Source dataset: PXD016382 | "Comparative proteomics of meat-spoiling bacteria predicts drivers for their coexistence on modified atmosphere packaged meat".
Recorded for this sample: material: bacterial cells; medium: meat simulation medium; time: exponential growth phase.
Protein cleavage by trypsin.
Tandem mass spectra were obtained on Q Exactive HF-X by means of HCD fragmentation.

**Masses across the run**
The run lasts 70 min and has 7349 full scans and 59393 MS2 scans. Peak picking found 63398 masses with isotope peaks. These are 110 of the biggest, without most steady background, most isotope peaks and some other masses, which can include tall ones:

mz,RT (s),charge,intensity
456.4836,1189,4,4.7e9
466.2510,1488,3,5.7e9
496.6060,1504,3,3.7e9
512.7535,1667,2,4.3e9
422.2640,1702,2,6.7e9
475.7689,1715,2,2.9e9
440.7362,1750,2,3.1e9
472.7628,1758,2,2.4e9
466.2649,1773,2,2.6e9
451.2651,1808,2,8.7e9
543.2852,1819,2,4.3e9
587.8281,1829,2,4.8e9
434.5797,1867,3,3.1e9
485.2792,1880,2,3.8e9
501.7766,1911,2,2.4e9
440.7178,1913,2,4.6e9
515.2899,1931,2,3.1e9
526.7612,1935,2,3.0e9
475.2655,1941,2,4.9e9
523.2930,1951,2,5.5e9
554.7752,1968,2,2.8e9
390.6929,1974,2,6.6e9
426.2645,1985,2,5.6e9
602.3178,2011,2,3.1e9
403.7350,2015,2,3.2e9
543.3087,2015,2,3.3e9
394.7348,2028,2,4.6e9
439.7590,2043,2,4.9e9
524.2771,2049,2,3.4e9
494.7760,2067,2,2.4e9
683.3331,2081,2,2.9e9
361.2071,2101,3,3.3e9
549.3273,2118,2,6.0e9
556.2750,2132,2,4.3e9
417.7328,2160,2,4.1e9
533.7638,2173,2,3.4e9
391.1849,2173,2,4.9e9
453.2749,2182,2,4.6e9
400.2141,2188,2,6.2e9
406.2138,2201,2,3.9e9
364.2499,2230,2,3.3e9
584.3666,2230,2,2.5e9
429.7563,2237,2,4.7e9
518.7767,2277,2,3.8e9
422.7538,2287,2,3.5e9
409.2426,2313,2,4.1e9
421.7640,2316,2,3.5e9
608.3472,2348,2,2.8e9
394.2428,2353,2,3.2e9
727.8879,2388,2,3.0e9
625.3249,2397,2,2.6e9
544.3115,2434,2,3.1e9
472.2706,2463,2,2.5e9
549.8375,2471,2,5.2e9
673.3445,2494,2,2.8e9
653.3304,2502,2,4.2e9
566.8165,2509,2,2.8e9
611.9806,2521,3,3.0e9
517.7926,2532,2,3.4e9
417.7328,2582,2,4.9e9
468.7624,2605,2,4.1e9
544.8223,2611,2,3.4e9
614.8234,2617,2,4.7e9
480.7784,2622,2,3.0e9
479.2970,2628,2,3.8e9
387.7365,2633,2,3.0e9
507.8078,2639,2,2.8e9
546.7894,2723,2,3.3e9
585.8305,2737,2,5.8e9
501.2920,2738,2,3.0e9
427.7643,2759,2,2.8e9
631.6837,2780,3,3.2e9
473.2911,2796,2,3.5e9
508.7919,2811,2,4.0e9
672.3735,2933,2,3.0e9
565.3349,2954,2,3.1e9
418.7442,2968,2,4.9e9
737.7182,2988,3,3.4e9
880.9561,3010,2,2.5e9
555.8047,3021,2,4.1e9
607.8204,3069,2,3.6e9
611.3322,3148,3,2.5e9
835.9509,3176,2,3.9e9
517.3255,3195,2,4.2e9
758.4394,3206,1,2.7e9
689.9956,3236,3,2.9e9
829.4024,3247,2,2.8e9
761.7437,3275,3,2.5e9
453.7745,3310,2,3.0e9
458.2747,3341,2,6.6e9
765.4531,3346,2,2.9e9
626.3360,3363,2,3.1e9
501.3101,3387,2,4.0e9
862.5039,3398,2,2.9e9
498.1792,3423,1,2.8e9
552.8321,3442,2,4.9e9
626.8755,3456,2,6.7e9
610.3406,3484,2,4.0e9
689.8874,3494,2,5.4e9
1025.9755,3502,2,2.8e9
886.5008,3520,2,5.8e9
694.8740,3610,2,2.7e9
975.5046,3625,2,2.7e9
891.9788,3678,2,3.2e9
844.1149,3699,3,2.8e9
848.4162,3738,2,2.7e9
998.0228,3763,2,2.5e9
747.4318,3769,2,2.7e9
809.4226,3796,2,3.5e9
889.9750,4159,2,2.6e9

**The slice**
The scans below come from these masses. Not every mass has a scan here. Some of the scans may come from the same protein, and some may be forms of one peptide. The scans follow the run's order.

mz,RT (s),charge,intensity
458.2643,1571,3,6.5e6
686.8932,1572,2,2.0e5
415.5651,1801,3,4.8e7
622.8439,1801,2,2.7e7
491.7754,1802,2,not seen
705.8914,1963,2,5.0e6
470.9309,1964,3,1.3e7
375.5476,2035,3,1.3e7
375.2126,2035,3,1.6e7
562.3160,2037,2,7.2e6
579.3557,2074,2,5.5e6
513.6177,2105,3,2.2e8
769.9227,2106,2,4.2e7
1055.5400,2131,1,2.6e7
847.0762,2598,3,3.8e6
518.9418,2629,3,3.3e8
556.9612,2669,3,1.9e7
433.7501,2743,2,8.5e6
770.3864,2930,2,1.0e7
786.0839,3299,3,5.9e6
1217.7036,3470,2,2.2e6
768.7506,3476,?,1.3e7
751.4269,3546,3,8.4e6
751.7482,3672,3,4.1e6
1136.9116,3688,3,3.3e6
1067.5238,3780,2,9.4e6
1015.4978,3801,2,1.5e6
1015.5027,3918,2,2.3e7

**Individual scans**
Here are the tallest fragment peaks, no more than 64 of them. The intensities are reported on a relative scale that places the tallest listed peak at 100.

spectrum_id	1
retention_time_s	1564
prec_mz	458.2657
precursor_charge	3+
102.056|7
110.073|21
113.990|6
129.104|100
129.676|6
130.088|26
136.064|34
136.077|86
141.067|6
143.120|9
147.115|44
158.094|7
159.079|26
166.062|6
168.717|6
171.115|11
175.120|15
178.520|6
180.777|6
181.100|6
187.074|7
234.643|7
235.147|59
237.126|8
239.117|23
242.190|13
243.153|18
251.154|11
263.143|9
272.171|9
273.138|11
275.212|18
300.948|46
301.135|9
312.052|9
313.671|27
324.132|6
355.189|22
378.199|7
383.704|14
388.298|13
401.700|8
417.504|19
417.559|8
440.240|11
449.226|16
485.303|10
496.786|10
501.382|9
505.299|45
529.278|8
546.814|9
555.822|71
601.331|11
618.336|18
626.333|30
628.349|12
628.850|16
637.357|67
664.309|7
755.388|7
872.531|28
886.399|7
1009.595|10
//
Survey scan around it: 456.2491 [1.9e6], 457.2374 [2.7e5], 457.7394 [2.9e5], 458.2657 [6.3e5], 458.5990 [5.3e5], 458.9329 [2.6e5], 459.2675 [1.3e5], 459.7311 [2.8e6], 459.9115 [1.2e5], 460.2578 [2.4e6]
Possible identities:
1) VYTHNQEILKK (99%)
Peak labels:
y1: 147.115
y2: 275.212
y3: 388.298
y4: 501.382
y7: 872.531
y8: 1009.595
y8^2: 505.299
y9^2: 555.822
y10^2: 637.357
b2: 263.143
y1-18: 129.104
y1-17: 130.088
y8-17^2: 496.786
y9-18^2: 546.814
y10-18^2: 628.349
y10-17^2: 628.850
a2: 235.147
internal TH: 239.117
internal LK: 242.190
immonium E: 102.056
immonium H: 110.073
immonium Y: 136.077

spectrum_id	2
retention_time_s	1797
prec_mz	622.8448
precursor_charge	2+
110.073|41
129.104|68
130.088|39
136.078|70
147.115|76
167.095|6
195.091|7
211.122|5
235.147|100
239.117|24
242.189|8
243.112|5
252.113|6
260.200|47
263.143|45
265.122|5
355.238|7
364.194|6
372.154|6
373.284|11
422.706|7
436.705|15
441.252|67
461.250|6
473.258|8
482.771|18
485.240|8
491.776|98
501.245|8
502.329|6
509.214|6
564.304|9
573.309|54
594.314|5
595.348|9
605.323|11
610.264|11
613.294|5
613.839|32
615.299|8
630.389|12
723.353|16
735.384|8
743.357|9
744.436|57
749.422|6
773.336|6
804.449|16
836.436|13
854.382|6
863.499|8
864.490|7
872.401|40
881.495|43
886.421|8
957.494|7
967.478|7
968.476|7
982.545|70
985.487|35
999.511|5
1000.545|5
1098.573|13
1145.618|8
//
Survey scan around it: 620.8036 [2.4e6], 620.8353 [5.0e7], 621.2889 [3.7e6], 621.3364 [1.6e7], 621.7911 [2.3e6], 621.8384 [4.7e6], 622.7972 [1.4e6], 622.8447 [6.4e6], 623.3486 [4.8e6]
Against scan 1, the neutral mass is about 128.10 Da lighter. Shared peaks include scan 1's b2 and y1. Moved by the same mass, divided by the ion's charge: scan 1's y3 to 260.200 (y2 here), y4 to 373.284 (y3 here), y7 to 744.436 (y6 here), y8 to 881.495 (y7 here), y8^2 to 441.252 (y7^2 here).
Possible identities:
1) VYTHNQEILK (99%)
Peak labels:
y1: 147.115
y2: 260.200
y3: 373.284
y4: 502.329
y5: 630.389
y6: 744.436
y7: 881.495
y7^2: 441.252
y8: 982.545
y8^2: 491.776
y9: 1145.618
y9^2: 573.309
b2: 263.143
b3: 364.194
b5: 615.299
b6: 743.357
b7: 872.401
b7^2: 436.705
b8: 985.487
b9: 1098.573
y1-18: 129.104
y1-17: 130.088
y2-18: 242.189
y8-18^2: 482.771
y9-18^2: 564.304
b8-18: 967.478
a2: 235.147
a8: 957.494
parent-18^2: 613.839
internal TH-28: 211.122
internal TH: 239.117
internal NQ: 243.112
internal HN: 252.113
internal YT: 265.122
internal NQE: 372.154
internal NQEI: 485.240
internal HNQE: 509.214
immonium H: 110.073
immonium Y: 136.078
b8-18 isotope: 968.476

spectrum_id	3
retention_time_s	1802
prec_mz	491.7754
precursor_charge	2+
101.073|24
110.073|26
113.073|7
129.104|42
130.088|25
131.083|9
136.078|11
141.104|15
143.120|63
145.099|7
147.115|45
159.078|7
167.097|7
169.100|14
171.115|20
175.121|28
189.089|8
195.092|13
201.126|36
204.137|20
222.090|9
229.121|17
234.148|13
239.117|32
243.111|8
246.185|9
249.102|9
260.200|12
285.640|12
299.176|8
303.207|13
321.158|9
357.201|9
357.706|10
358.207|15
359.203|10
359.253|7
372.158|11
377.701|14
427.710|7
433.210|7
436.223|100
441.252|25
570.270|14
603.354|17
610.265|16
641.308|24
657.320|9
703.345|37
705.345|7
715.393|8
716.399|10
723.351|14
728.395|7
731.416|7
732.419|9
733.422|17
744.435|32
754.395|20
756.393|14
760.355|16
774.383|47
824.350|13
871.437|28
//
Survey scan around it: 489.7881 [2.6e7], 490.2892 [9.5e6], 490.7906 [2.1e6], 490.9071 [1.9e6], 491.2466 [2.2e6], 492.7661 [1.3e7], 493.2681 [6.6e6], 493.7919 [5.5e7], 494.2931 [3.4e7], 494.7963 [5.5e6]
Compared with scan 2, this peptide measures about 262.14 Da lighter. The peaks in common include that scan's y1, y2, y6 and y7^2. Shifted by that mass: scan 2's b7 to 610.265 (b5 here), b8 to 723.351 (b6 here).
Possible identities:
1) THNQEILK (98%)
Peak labels:
y1: 147.115
y2: 260.200
y6: 744.435
y7^2: 441.252
b2: 239.117
b5: 610.265
b6: 723.351
y1-18: 129.104
y1-17: 130.088
b6-18: 705.345
internal NQE: 372.158
immonium Q: 101.073
immonium H: 110.073

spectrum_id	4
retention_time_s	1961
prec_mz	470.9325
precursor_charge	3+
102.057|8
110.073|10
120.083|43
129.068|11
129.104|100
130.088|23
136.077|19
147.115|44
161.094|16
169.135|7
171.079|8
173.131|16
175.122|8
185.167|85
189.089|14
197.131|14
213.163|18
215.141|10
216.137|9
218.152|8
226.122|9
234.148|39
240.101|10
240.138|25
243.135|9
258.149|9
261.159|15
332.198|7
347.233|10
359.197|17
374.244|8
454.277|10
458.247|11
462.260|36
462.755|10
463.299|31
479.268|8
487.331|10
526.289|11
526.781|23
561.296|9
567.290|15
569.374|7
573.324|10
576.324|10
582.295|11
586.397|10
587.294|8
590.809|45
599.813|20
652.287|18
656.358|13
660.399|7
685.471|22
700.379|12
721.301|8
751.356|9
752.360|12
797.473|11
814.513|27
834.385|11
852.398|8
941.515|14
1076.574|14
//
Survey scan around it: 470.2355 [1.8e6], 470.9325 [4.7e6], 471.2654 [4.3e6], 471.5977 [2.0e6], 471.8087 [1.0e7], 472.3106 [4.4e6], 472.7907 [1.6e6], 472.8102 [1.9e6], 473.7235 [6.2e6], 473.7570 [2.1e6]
Possible identities:
1) VIEQGSHEALLSK (99%)
Peak labels:
y1: 147.115
y2: 234.148
y3: 347.233
y6: 660.399
y9: 941.515
y11^2: 599.813
y12^2: 656.358
b2: 213.163
y1-18: 129.104
y1-17: 130.088
y2-18: 216.137
y9-18^2: 462.260
y10-18^2: 526.289
y10-17^2: 526.781
y11-18^2: 590.809
a2: 185.167
immonium E: 102.057
immonium H: 110.073
Another precursor seems to contribute: KEVVLLNK, charge 2, m/z 471.81; its peaks: b2 258.149, y2 261.159, y3 374.244, y4 487.331, b5 569.374, y5 586.397, y6 685.471, y7 814.513

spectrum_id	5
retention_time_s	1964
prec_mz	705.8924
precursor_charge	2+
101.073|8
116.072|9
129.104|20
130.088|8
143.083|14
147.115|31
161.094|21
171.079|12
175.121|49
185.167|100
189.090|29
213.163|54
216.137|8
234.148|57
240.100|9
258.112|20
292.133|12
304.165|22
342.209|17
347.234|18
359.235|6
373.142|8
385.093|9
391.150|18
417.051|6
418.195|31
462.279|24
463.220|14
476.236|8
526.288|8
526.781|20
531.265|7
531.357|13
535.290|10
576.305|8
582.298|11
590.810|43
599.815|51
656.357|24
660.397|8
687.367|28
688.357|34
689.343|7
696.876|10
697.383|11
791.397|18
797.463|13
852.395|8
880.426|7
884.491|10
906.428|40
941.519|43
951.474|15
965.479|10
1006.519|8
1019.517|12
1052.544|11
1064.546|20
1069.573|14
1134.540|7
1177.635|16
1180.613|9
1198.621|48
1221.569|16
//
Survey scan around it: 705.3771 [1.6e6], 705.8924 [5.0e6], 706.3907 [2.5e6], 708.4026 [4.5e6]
The same neutral mass as scan 4, in a different charge state and at about the same time. The peaks in common include scan 4's b2, y1, y2, y3, y6, y9, y11^2 and y12^2.
Possible identities:
1) VIEQGSHEALLSK (99%)
Peak labels:
y1: 147.115
y2: 234.148
y3: 347.234
y5: 531.357
y6: 660.397
y7: 797.463
y8: 884.491
y9: 941.519
y10: 1069.573
y10^2: 535.290
y11: 1198.621
y11^2: 599.815
y12^2: 656.357
b2: 213.163
b3: 342.209
b8: 880.426
b9^2: 476.236
b10: 1064.546
b11: 1177.635
y1-18: 129.104
y1-17: 130.088
y2-18: 216.137
y10-17: 1052.544
y10-18^2: 526.288
y10-17^2: 526.781
y11-18: 1180.613
y11-18^2: 590.810
a2: 185.167
parent-17^2: 697.383
internal EQ-18: 240.100
internal EQ: 258.112
immonium Q: 101.073
Another precursor seems to contribute: STSDIDSQLNSDK, charge 2, m/z 705.33; its peaks: b2 189.090, b4 391.150, y4 463.220, y5 576.305, y7 791.397, y8 906.428, y9 1019.517, y10 1134.540, y11 1221.569

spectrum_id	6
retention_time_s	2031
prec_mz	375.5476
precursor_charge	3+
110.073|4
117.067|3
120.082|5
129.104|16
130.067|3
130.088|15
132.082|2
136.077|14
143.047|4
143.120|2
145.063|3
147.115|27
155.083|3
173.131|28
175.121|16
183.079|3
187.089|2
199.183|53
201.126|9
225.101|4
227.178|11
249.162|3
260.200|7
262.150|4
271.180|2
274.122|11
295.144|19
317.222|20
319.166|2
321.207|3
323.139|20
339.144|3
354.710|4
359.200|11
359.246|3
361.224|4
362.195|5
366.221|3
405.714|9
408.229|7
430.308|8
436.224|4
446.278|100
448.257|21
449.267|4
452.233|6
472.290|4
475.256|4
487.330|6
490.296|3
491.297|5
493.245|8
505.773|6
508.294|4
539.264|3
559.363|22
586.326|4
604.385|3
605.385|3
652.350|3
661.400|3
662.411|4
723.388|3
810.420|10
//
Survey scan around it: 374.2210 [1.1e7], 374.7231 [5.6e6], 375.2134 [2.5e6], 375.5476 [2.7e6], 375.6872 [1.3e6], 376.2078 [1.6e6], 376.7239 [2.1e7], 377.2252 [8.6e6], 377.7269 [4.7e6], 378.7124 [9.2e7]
Possible identities:
1) ISISHNLPDK with an M+1 precursor (99%)
Peak labels:
y1: 147.115
y3: 359.200
y5: 586.326
y6: 723.388
y6^2: 362.195
y7: 810.420
y7^2: 405.714
y9^2: 505.773
b2: 201.126
b6: 652.350
y1-18: 129.104
y1-17: 130.088
a2: 173.131
internal SHN: 339.144
internal ISHN: 452.233
immonium H: 110.073

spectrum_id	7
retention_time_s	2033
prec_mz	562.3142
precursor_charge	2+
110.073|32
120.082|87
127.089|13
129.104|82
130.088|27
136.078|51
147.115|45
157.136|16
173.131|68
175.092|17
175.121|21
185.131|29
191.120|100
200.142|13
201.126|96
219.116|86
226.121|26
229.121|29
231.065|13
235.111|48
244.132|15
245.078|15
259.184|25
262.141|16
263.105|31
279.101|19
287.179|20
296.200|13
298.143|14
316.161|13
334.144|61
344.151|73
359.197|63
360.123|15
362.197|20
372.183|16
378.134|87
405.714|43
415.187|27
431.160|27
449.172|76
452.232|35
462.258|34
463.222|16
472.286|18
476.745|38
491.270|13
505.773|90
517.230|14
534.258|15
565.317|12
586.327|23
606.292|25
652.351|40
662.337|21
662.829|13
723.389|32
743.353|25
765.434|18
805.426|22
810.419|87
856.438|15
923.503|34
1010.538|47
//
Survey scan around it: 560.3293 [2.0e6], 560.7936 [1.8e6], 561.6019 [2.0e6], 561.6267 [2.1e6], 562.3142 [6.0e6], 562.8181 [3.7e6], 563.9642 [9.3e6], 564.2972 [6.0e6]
Possible identities:
1) ISISHNLPDK (99%)
Peak labels:
y1: 147.115
y2: 262.141
y3: 359.197
y4: 472.286
y5: 586.327
y6: 723.389
y6^2: 362.197
y7: 810.419
y7^2: 405.714
y8: 923.503
y8^2: 462.258
y9: 1010.538
y9^2: 505.773
b2: 201.126
b6: 652.351
b7: 765.434
y1-18: 129.104
y1-17: 130.088
y2-18: 244.132
b3-18: 296.200
a2: 173.131
internal ISHN: 452.232
immonium H: 110.073

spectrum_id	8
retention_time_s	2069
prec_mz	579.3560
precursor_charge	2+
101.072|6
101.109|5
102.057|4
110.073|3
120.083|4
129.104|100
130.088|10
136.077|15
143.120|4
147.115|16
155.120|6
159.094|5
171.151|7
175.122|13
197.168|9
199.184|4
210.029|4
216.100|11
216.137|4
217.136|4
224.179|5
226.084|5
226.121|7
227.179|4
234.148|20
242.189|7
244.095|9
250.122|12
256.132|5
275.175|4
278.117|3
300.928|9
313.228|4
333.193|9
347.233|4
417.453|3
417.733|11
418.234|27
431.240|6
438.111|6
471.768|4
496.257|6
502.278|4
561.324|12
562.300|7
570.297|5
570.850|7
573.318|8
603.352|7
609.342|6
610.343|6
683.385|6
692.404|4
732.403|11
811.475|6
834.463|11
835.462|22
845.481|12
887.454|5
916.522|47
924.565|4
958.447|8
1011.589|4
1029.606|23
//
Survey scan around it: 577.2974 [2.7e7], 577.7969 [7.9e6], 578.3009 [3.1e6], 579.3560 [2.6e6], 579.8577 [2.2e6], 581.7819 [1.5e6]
Possible identities:
1) KLALEQQISK (99%)
Peak labels:
y1: 147.115
y2: 234.148
y3: 347.233
y5: 603.352
y6: 732.403
y7: 845.481
y8: 916.522
y9: 1029.606
b2: 242.189
b3: 313.228
b7: 811.475
b8: 924.565
b9: 1011.589
y1-18: 129.104
y1-17: 130.088
y2-18: 216.137
b2-18: 224.179
a1: 101.109
parent-17^2: 570.850
immonium Q: 101.072
immonium E: 102.057

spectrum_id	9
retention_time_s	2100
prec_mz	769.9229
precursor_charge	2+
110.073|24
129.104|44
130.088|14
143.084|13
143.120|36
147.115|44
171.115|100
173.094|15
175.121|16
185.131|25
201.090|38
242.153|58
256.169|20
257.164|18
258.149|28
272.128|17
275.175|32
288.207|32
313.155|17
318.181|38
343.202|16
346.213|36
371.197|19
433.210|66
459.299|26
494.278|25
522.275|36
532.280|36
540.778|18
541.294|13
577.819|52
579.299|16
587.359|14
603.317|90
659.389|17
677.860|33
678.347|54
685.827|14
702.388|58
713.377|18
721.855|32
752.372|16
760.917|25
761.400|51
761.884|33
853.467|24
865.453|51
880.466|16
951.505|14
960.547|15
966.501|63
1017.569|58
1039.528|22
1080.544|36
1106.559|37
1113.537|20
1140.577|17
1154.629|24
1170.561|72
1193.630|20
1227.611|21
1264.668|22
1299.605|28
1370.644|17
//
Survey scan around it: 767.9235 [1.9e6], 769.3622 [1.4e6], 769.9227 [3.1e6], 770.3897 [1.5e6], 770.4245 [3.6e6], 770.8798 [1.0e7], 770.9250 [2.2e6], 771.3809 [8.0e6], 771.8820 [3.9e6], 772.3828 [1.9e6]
Possible identities:
1) LAAEHGTTVAELAQK (99%)
Peak labels:
y1: 147.115
y2: 275.175
y3: 346.213
y4: 459.299
y9: 960.547
y10: 1017.569
y11: 1154.629
y11^2: 577.819
y13^2: 677.860
y14^2: 713.377
b2: 185.131
b3: 256.169
b5: 522.275
b6: 579.299
b9: 880.466
b10: 951.505
b11: 1080.544
b11^2: 540.778
b12: 1193.630
b13: 1264.668
y1-18: 129.104
y1-17: 130.088
y2-18: 257.164
y2-17: 258.149
a5: 494.278
parent-18^2: 760.917
internal AAE: 272.128
immonium H: 110.073
Another precursor seems to contribute: VAAEGM[Oxidation]TYVAVDGNK, charge 2, m/z 770.88; its peaks: b2 171.115, b3 242.153, y3 318.181, b4 371.197, y4 433.210, y5 532.280, y6 603.317, y7 702.388, y8 865.453, y9 966.501, y10 1113.537, y11 1170.561, y12 1299.605, y13 1370.644

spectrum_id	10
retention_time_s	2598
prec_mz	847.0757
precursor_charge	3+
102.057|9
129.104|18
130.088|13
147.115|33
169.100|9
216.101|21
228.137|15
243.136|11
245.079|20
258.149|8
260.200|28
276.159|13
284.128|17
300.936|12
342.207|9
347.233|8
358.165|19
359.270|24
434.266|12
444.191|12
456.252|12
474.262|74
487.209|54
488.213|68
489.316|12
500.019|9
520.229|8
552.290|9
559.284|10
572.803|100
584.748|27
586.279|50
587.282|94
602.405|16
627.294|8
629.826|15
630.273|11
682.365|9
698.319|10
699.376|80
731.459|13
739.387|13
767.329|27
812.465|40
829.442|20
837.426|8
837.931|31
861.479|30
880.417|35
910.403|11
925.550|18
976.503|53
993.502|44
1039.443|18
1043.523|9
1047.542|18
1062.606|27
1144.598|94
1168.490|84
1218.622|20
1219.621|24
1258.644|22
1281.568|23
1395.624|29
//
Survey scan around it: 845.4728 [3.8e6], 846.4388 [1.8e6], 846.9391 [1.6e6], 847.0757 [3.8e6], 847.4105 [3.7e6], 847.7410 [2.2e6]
Possible identities:
1) LSDVHDQDEEINPADGQELSSIK (99%)
Peak labels:
y1: 147.115
y2: 260.200
y3: 347.233
y4: 434.266
y8: 861.479
y9: 976.503
y10: 1047.542
y11: 1144.598
y11^2: 572.803
y12: 1258.644
y12^2: 629.826
b5: 552.290
b8: 910.403
b9: 1039.443
b9^2: 520.229
b10: 1168.490
b10^2: 584.748
b11: 1281.568
b12: 1395.624
b12^2: 698.319
y1-18: 129.104
y1-17: 130.088
internal PAD: 284.128
internal DEEI: 487.209
immonium E: 102.057

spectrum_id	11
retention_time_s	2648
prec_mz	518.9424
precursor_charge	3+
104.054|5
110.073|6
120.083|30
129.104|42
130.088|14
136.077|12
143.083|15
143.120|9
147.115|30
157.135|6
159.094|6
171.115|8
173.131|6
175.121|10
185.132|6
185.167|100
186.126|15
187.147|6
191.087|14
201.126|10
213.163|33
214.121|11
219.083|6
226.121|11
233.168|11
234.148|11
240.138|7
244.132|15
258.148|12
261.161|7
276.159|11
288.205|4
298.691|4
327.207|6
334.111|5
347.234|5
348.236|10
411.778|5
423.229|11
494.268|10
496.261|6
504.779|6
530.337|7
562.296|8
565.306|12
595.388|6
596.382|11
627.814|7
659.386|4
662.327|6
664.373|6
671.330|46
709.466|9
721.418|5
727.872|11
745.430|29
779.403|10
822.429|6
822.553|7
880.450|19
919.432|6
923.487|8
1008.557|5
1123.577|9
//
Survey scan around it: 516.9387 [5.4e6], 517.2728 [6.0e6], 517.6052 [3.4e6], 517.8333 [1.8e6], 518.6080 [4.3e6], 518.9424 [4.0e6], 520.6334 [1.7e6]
Possible identities: unassigned

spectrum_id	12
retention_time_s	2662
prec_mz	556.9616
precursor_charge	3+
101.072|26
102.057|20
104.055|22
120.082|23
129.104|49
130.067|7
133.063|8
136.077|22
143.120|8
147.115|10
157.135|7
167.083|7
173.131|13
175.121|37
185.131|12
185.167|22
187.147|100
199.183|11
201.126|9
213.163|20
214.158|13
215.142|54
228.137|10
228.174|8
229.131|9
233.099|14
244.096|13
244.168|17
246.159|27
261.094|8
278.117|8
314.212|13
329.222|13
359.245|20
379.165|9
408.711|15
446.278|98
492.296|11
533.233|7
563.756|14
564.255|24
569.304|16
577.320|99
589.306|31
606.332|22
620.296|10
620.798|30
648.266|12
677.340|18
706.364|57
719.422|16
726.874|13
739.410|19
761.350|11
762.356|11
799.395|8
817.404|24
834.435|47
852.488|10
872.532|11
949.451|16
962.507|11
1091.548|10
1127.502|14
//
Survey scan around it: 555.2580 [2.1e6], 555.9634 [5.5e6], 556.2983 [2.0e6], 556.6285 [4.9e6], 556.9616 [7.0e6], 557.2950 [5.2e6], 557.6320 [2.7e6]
Possible identities:
1) KVTYNLDQEMSLAR with an M+1 precursor (99%)
Peak labels:
y1: 175.121
y2: 246.159
y3: 359.245
y4: 446.278
y5: 577.320
y6: 706.364
y8: 949.451
b2: 228.174
b3: 329.222
b5: 606.332
b6: 719.422
b8: 962.507
b9: 1091.548
y2-17: 229.131
y7-18^2: 408.711
b5-17: 589.306
parent^2: 834.435
internal LA-28: 157.135
internal VT-28: 173.131
internal LA: 185.131
internal VT: 201.126
internal NL: 228.137
internal EM-28: 233.099
internal DQ: 244.096
internal EM: 261.094
internal YN: 278.117
internal TYN: 379.165
immonium Q: 101.072
immonium E: 102.057
immonium M: 104.055
immonium Y: 136.077

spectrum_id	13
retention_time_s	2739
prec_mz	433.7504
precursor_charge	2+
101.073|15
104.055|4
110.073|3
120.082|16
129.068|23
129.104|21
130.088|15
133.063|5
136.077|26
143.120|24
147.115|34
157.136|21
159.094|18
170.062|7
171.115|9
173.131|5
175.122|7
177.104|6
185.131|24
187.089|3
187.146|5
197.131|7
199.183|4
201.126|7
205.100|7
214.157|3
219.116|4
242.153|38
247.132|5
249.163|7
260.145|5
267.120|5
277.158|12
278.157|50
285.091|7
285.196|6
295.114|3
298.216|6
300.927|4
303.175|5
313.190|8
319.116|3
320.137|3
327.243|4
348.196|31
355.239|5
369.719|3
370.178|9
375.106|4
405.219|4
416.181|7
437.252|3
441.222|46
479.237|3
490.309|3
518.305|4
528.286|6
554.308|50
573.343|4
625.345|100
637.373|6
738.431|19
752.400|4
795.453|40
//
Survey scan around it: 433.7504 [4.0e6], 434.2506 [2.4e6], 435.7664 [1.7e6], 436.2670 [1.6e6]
Possible identities:
1) AGLALYMK (99%)
Peak labels:
y1: 147.115
y2: 278.157
y3: 441.222
y4: 554.308
y5: 625.345
y6: 738.431
y6^2: 369.719
y7: 795.453
b2: 129.068
b3: 242.153
b4: 313.190
y1-18: 129.104
y1-17: 130.088
y2-18: 260.145
a2: 101.073
a3: 214.157
a4: 285.196
internal GL-28: 143.120
internal LA-28: 157.136
internal GL: 171.115
internal LA: 185.131
internal LY-28: 249.163
internal YM-28: 267.120
internal LY: 277.158
internal YM: 295.114
internal LAL: 298.216
internal ALY: 348.196
internal GLAL: 355.239
internal ALYM: 479.237
immonium M: 104.055
immonium Y: 136.077

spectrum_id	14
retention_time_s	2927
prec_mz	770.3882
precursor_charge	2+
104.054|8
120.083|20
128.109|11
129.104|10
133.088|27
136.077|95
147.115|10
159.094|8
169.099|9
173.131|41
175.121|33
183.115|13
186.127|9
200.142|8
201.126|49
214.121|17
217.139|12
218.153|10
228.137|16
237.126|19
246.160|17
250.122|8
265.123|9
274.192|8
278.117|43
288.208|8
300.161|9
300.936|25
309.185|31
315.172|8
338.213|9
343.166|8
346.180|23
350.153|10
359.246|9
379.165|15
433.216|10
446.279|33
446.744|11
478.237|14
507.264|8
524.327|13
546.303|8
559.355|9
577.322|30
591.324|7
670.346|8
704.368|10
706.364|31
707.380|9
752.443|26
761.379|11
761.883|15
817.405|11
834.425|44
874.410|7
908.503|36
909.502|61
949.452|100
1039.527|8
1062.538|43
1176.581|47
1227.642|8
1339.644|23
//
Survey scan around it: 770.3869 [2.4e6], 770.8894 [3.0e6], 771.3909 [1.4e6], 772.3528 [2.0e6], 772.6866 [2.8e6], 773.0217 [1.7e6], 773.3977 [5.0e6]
Possible identities:
1) VTYNLDQEMSLAR (99%)
Peak labels:
y1: 175.121
y2: 246.160
y3: 359.246
y4: 446.279
y5: 577.322
y6: 706.364
y7: 834.425
y8: 949.452
y9: 1062.538
y10: 1176.581
y11: 1339.644
b2: 201.126
b4: 478.237
b5: 591.324
y7-17: 817.405
b2-18: 183.115
b3-18: 346.180
a2: 173.131
parent-18^2: 761.379
parent-17^2: 761.883
internal NL-28: 200.142
internal NL: 228.137
internal TY-28: 237.126
internal YN-28: 250.122
internal TY: 265.123
internal YN: 278.117
internal NLD: 343.166
internal TYN: 379.165
immonium M: 104.054
immonium Y: 136.077

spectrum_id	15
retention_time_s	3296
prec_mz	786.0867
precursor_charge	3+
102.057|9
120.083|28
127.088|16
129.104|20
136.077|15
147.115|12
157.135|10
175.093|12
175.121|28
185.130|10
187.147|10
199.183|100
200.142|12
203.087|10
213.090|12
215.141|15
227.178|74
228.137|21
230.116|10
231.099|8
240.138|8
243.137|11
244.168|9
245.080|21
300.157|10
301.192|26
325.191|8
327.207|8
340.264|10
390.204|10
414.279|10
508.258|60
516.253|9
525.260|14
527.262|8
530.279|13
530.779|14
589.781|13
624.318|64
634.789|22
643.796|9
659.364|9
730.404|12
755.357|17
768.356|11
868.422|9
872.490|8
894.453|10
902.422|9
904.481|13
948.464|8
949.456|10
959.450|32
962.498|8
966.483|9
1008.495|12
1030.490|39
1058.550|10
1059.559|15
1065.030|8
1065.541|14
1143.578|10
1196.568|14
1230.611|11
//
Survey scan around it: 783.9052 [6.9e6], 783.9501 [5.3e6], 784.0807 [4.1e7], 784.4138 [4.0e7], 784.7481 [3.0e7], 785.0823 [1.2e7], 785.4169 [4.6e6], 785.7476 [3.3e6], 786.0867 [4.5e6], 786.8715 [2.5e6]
Possible identities:
1) IIITQGLQEESIAGFMPHNEK with an M+1 precursor (99%)
Peak labels:
y1: 147.115
y3: 390.204
y4: 527.262
y5: 624.318
y6: 755.357
y7: 902.422
y8: 959.450
y9: 1030.490
y10: 1143.578
y11: 1230.611
y18^2: 1008.495
y19^2: 1065.030
b2: 227.178
b3: 340.264
y1-18: 129.104
y17-17^2: 949.456
a2: 199.183
internal IA-28: 157.135
internal IA: 185.130
internal IT-28: 187.147
internal IT: 215.141
internal TQ: 230.116
immonium E: 102.057
immonium F: 120.083

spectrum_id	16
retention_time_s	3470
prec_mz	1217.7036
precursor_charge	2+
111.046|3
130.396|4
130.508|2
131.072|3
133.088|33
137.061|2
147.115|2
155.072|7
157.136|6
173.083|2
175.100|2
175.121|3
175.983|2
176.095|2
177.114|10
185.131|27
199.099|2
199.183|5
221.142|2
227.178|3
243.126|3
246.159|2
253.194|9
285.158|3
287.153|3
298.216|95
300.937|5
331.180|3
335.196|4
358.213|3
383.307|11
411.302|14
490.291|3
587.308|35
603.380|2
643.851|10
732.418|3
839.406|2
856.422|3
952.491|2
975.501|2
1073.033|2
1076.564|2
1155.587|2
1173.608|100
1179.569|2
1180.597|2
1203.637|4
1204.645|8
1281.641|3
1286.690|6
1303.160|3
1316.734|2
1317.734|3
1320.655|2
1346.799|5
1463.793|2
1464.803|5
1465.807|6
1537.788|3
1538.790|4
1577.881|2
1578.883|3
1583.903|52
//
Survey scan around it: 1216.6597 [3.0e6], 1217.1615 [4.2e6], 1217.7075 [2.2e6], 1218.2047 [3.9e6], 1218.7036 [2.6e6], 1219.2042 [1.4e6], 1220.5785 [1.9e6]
Possible identities:
1) NGIKNTNLIFIGQQLNTQVSTK with an M+3 precursor (35%)
Peak labels:
y1: 147.115
y3: 335.196
y11: 1203.637
y12: 1316.734
y13: 1463.793
b3: 285.158
y11 isotope: 1204.645
y12 isotope: 1317.734
y13 isotope: 1464.803
y13 2nd isotope: 1465.807

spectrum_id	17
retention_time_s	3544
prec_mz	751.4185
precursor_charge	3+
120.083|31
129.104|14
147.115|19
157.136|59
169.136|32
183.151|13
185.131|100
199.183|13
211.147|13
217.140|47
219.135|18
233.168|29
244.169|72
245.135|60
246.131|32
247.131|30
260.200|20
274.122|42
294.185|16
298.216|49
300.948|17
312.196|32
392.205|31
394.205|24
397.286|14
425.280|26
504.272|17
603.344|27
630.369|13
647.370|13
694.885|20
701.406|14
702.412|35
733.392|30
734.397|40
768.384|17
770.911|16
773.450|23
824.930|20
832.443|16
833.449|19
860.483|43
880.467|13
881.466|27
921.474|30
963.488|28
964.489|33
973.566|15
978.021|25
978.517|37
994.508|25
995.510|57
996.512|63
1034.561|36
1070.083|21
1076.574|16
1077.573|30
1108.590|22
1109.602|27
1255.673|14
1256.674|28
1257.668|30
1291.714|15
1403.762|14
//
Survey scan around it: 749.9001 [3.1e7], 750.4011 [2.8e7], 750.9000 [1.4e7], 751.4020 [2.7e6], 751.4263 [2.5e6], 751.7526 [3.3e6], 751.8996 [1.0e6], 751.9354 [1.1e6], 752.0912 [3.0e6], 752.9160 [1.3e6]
Possible identities:
1) IALLSDVHGNSTALSAVVEDLK (99%)
Peak labels:
y1: 147.115
y2: 260.200
y4: 504.272
y5: 603.344
y6: 702.412
y7: 773.450
y8: 860.483
y9: 973.566
y14: 1403.762
y15^2: 770.911
y18^2: 921.474
y19^2: 978.021
y20^2: 1034.561
y21^2: 1070.083
b2: 185.131
b3: 298.216
y1-18: 129.104
a2: 157.136
y19^2 isotope: 978.517
Another precursor seems to contribute: IPTIIMMAGLQGAGK, charge 2, m/z 750.93; its peaks: b2 211.147, b3 312.196, b4 425.280, y7 630.369, y8 701.406, y9 832.443, y10 963.488, y11 1076.574

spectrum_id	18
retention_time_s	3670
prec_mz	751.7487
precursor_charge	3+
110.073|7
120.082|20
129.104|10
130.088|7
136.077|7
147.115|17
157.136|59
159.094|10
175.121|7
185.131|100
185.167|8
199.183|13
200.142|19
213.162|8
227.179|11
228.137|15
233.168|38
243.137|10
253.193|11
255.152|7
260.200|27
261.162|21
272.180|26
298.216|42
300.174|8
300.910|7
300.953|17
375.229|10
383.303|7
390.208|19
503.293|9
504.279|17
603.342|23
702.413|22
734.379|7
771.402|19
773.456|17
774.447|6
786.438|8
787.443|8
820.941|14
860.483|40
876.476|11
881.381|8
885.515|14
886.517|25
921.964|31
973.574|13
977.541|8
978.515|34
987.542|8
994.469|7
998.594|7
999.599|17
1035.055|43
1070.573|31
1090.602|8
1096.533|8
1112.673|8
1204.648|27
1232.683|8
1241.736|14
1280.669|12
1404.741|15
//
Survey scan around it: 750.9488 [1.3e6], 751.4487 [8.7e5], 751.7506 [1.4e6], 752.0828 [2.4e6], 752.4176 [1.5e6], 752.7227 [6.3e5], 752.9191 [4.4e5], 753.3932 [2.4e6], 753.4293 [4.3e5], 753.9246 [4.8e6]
Compared with scan 17, this peptide measures about 0.99 Da heavier. Shared peaks include scan 17's b3, y1, y2, y5, y6, y7, y8 and y9. Moved by the same mass, divided by the ion's charge: that scan's y14 to 1404.741, y15^2 to 771.402, y18^2 to 921.964, y19^2 to 978.515, y20^2 to 1035.055.
Possible identities:
1) IALLSDVHGN[Deamidated]STALSAVVEDLK (95%)
Peak labels:
y1: 147.115
y2: 260.200
y3: 375.229
y5: 603.342
y6: 702.413
y7: 773.456
y8: 860.483
y9: 973.574
y12: 1232.683
y14: 1404.741
y15^2: 771.402
y16^2: 820.941
y18^2: 921.964
y19^2: 978.515
y20^2: 1035.055
y21^2: 1070.573
b2: 185.131
b3: 298.216
b13: 1280.669
y1-18: 129.104
y1-17: 130.088
a2: 157.136
internal LL-28: 199.183
internal LL: 227.179
immonium H: 110.073

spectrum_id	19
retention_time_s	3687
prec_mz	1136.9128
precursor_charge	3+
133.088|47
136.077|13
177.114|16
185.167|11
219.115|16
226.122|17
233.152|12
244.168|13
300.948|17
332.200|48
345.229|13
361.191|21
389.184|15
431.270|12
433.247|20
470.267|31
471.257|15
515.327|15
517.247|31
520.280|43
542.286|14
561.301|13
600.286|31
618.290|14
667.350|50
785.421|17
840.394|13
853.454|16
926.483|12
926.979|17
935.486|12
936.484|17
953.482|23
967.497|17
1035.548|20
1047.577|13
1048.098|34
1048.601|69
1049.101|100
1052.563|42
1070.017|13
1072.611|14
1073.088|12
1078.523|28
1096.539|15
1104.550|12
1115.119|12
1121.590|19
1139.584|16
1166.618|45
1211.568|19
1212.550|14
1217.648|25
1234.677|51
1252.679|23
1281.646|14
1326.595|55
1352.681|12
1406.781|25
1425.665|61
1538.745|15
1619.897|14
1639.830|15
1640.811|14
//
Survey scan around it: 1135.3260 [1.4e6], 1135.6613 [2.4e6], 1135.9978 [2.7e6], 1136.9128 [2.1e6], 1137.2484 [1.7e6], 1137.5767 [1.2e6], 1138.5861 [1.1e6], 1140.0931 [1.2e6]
Possible identities:
1) QANIHEFIVSLPAGYQTIVDDENSVFSTGQK with an M+1 precursor (98%)
Peak labels:
y3: 332.200
y4: 433.247
y5: 520.280
y6: 667.350
y8: 853.454
y9: 967.497
y10: 1096.539
y11: 1211.568
y12: 1326.595
y13: 1425.665
y14: 1538.745
y20^2: 1078.523
b7: 840.394
b8: 953.482
b9: 1052.563
b10: 1139.584
b11: 1252.679
b17^2: 935.486
y20-17^2: 1070.017
b8-17: 936.484
b9-17: 1035.548
b10-18: 1121.590
b10-18^2: 561.301
b11-18: 1234.677
b17-18^2: 926.483
b17-17^2: 926.979
internal PAG: 226.122
internal PAGY: 389.184
internal PAGYQ: 517.247
immonium Y: 136.077

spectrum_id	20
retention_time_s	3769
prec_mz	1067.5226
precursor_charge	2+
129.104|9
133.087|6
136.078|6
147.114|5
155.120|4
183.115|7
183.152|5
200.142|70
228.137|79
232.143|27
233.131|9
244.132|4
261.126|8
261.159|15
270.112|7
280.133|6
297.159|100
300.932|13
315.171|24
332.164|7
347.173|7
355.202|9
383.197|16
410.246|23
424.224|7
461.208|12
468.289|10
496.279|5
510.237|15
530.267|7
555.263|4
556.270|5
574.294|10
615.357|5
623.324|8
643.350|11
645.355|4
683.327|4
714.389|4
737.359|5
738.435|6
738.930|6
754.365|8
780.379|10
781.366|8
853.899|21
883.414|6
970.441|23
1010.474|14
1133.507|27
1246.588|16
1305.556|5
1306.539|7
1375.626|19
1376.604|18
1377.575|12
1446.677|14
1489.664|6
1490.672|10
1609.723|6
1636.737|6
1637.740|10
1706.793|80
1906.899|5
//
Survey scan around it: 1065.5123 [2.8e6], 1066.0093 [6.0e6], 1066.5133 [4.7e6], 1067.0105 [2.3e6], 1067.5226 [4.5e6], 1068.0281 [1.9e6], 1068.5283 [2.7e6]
Possible identities:
1) NISLPYAELYSEMIYDGR (99%)
Peak labels:
y2: 232.143
y3: 347.173
y4: 510.237
y5: 623.324
y6: 754.365
y7: 883.414
y8: 970.441
y9: 1133.507
y10: 1246.588
y11: 1375.626
y12: 1446.677
y13: 1609.723
y14: 1706.793
y14^2: 853.899
y16: 1906.899
b2: 228.137
b3: 315.171
b3-18: 297.159
b4-18: 410.246
a2: 200.142
internal PY-28: 233.131
internal PY: 261.126
internal PYA: 332.164
internal PYAE: 461.208
internal PYAEL: 574.294
internal PYAELY: 737.359
immonium Y: 136.078

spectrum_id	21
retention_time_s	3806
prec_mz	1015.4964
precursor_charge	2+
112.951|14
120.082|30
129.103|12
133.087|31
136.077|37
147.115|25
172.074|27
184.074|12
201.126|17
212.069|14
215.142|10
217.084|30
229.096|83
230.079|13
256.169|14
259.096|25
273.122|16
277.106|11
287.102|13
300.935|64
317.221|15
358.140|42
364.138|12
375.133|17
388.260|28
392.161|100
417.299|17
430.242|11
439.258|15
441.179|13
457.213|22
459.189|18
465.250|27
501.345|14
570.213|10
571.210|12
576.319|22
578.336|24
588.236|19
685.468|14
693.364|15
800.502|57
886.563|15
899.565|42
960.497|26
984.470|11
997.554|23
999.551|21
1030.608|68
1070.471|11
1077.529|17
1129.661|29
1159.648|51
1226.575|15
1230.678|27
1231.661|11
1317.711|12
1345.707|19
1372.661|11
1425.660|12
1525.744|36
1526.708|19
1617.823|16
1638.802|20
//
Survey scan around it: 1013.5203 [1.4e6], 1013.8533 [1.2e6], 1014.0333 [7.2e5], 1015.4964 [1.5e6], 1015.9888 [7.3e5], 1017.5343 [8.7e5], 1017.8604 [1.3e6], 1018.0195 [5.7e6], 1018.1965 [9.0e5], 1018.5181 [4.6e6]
Possible identities:
1) NNYLN[Deamidated]ALRPFLDSFSEE (98%)
Peak labels:
y2: 277.106
y3: 364.138
y9: 1070.471
y10: 1226.575
y13: 1525.744
y14: 1638.802
b2: 229.096
b3: 392.161
b8: 960.497
b11: 1317.711
y2-18: 259.096
b2-17: 212.069
b3-17: 375.133
immonium F: 120.082
immonium Y: 136.077

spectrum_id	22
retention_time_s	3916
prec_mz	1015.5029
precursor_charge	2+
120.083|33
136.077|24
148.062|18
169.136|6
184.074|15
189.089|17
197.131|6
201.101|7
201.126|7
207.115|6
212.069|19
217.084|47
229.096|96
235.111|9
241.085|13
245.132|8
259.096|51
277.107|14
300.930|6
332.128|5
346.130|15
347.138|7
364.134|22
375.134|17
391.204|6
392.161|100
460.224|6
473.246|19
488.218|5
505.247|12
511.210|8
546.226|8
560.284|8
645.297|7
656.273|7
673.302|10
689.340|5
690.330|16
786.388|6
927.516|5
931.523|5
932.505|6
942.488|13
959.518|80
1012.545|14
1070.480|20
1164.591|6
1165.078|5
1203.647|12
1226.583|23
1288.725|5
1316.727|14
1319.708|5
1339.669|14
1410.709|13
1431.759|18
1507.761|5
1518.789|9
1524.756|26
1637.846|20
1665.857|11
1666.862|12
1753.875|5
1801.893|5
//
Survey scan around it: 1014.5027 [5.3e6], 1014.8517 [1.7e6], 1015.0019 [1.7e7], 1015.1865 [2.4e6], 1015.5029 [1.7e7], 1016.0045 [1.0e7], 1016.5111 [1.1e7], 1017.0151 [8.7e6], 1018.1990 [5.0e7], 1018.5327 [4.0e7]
Possible identities:
1) NNYLNALRPFLDSFSEE with an M+1 precursor (99%)
Peak labels:
y1: 148.062
y2: 277.107
y4: 511.210
y9: 1070.480
y10: 1226.583
y11: 1339.669
y12: 1410.709
y13: 1524.756
y14: 1637.846
b2: 229.096
b3: 392.161
b4: 505.247
b6: 690.330
b8: 959.518
b10: 1203.647
b11: 1316.727
b12: 1431.759
b13: 1518.789
b14: 1665.857
y2-18: 259.096
y3-18: 346.130
b2-17: 212.069
b3-17: 375.134
b4-17: 488.218
b6-17: 673.302
b7-17: 786.388
b8-17: 942.488
a2: 201.101
a8: 931.523
a11: 1288.725
internal SE-28: 189.089
internal SF-28: 207.115
internal SE: 217.084
internal SF: 235.111
internal PF: 245.132
internal NYL: 391.204
internal PFLD: 473.246
immonium F: 120.083
immonium Y: 136.077
b14 isotope: 1666.862

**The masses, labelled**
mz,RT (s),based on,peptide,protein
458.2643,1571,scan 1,VYTHNQEILKK,Calcineurin-like phosphoesterase domain-containing protein (A0ABP2B0C1)
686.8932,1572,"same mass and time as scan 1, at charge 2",VYTHNQEILKK,Calcineurin-like phosphoesterase domain-containing protein (A0ABP2B0C1)
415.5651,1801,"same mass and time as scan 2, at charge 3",VYTHNQEILK,Calcineurin-like phosphoesterase domain-containing protein (A0ABP2B0C1)
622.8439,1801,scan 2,VYTHNQEILK,Calcineurin-like phosphoesterase domain-containing protein (A0ABP2B0C1)
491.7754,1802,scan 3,THNQEILK,Calcineurin-like phosphoesterase domain-containing protein (A0ABP2B0C1)
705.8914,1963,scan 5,VIEQGSHEALLSK,ABC transporter ATP-binding protein (A0A9Q3XTC2)
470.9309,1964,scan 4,VIEQGSHEALLSK,ABC transporter ATP-binding protein (A0A9Q3XTC2)
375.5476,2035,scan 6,ISISHNLPDK with an M+1 precursor,Calcineurin-like phosphoesterase domain-containing protein (A0ABP2B0C1)
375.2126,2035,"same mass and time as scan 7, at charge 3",ISISHNLPDK,Calcineurin-like phosphoesterase domain-containing protein (A0ABP2B0C1)
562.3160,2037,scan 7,ISISHNLPDK,Calcineurin-like phosphoesterase domain-containing protein (A0ABP2B0C1)
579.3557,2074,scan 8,KLALEQQISK,Uncharacterized protein (A0A9Q3SVU7)
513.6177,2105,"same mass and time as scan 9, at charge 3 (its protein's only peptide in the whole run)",LAAEHGTTVAELAQK,LysM peptidoglycan-binding domain-containing protein (A0A9Q3SX15) (rests on one peptide)
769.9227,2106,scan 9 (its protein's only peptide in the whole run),LAAEHGTTVAELAQK,LysM peptidoglycan-binding domain-containing protein (A0A9Q3SX15) (rests on one peptide)
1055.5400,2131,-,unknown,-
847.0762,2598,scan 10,LSDVHDQDEEINPADGQELSSIK,ABC transporter ATP-binding protein (A0A9Q3XTC2)
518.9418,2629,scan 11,unknown,-
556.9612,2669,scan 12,KVTYNLDQEMSLAR with an M+1 precursor,Calcineurin-like phosphoesterase domain-containing protein (A0ABP2B0C1)
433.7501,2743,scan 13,AGLALYMK,Uncharacterized protein (A0A9Q3SVU7)
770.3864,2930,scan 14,VTYNLDQEMSLAR,Calcineurin-like phosphoesterase domain-containing protein (A0ABP2B0C1)
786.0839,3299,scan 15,IIITQGLQEESIAGFMPHNEK with an M+1 precursor,ABC transporter ATP-binding protein (A0A9Q3XTC2)
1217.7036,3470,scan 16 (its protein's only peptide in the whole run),NGIKNTNLIFIGQQLNTQVSTK with an M+3 precursor (only a guess),"a variant or close relative of LysM peptidoglycan-binding domain-containing protein (A0A9Q3SX15), if the peptide is right (rests on one peptide)"
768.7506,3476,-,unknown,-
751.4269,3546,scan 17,IALLSDVHGNSTALSAVVEDLK,Calcineurin-like phosphoesterase domain-containing protein (A0ABP2B0C1)
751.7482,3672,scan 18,IALLSDVHGN[Deamidated]STALSAVVEDLK,Calcineurin-like phosphoesterase domain-containing protein (A0ABP2B0C1)
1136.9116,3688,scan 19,QANIHEFIVSLPAGYQTIVDDENSVFSTGQK with an M+1 precursor,ABC transporter ATP-binding protein (A0A9Q3XTC2)
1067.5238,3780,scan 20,NISLPYAELYSEMIYDGR,a variant or close relative of Calcineurin-like phosphoesterase domain-containing protein (A0ABP2B0C1)
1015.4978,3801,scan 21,NNYLN[Deamidated]ALRPFLDSFSEE,Calcineurin-like phosphoesterase domain-containing protein (A0ABP2B0C1)
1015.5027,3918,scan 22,NNYLNALRPFLDSFSEE with an M+1 precursor,Calcineurin-like phosphoesterase domain-containing protein (A0ABP2B0C1)

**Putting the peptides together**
- Scans 1, 2, 3, 6, 7, 12, 14, 17, 18, 20, 21 and 22: 9 peptides of Calcineurin-like phosphoesterase domain-containing protein (C122C_1172, A0ABP2B0C1) or of its close relatives.
- Scans 4, 5, 10, 15 and 19: 4 peptides of ABC transporter ATP-binding protein (C122C_0973, A0A9Q3XTC2). These scans cover residues 223-243, 329-351, 466-496 and 566-578 of its 593 residues.
- Scans 8 and 13: 2 peptides of Uncharacterized protein (KIJ12_01100, A0A9Q3SVU7). These scans cover residues 54-71 of its 89 residues.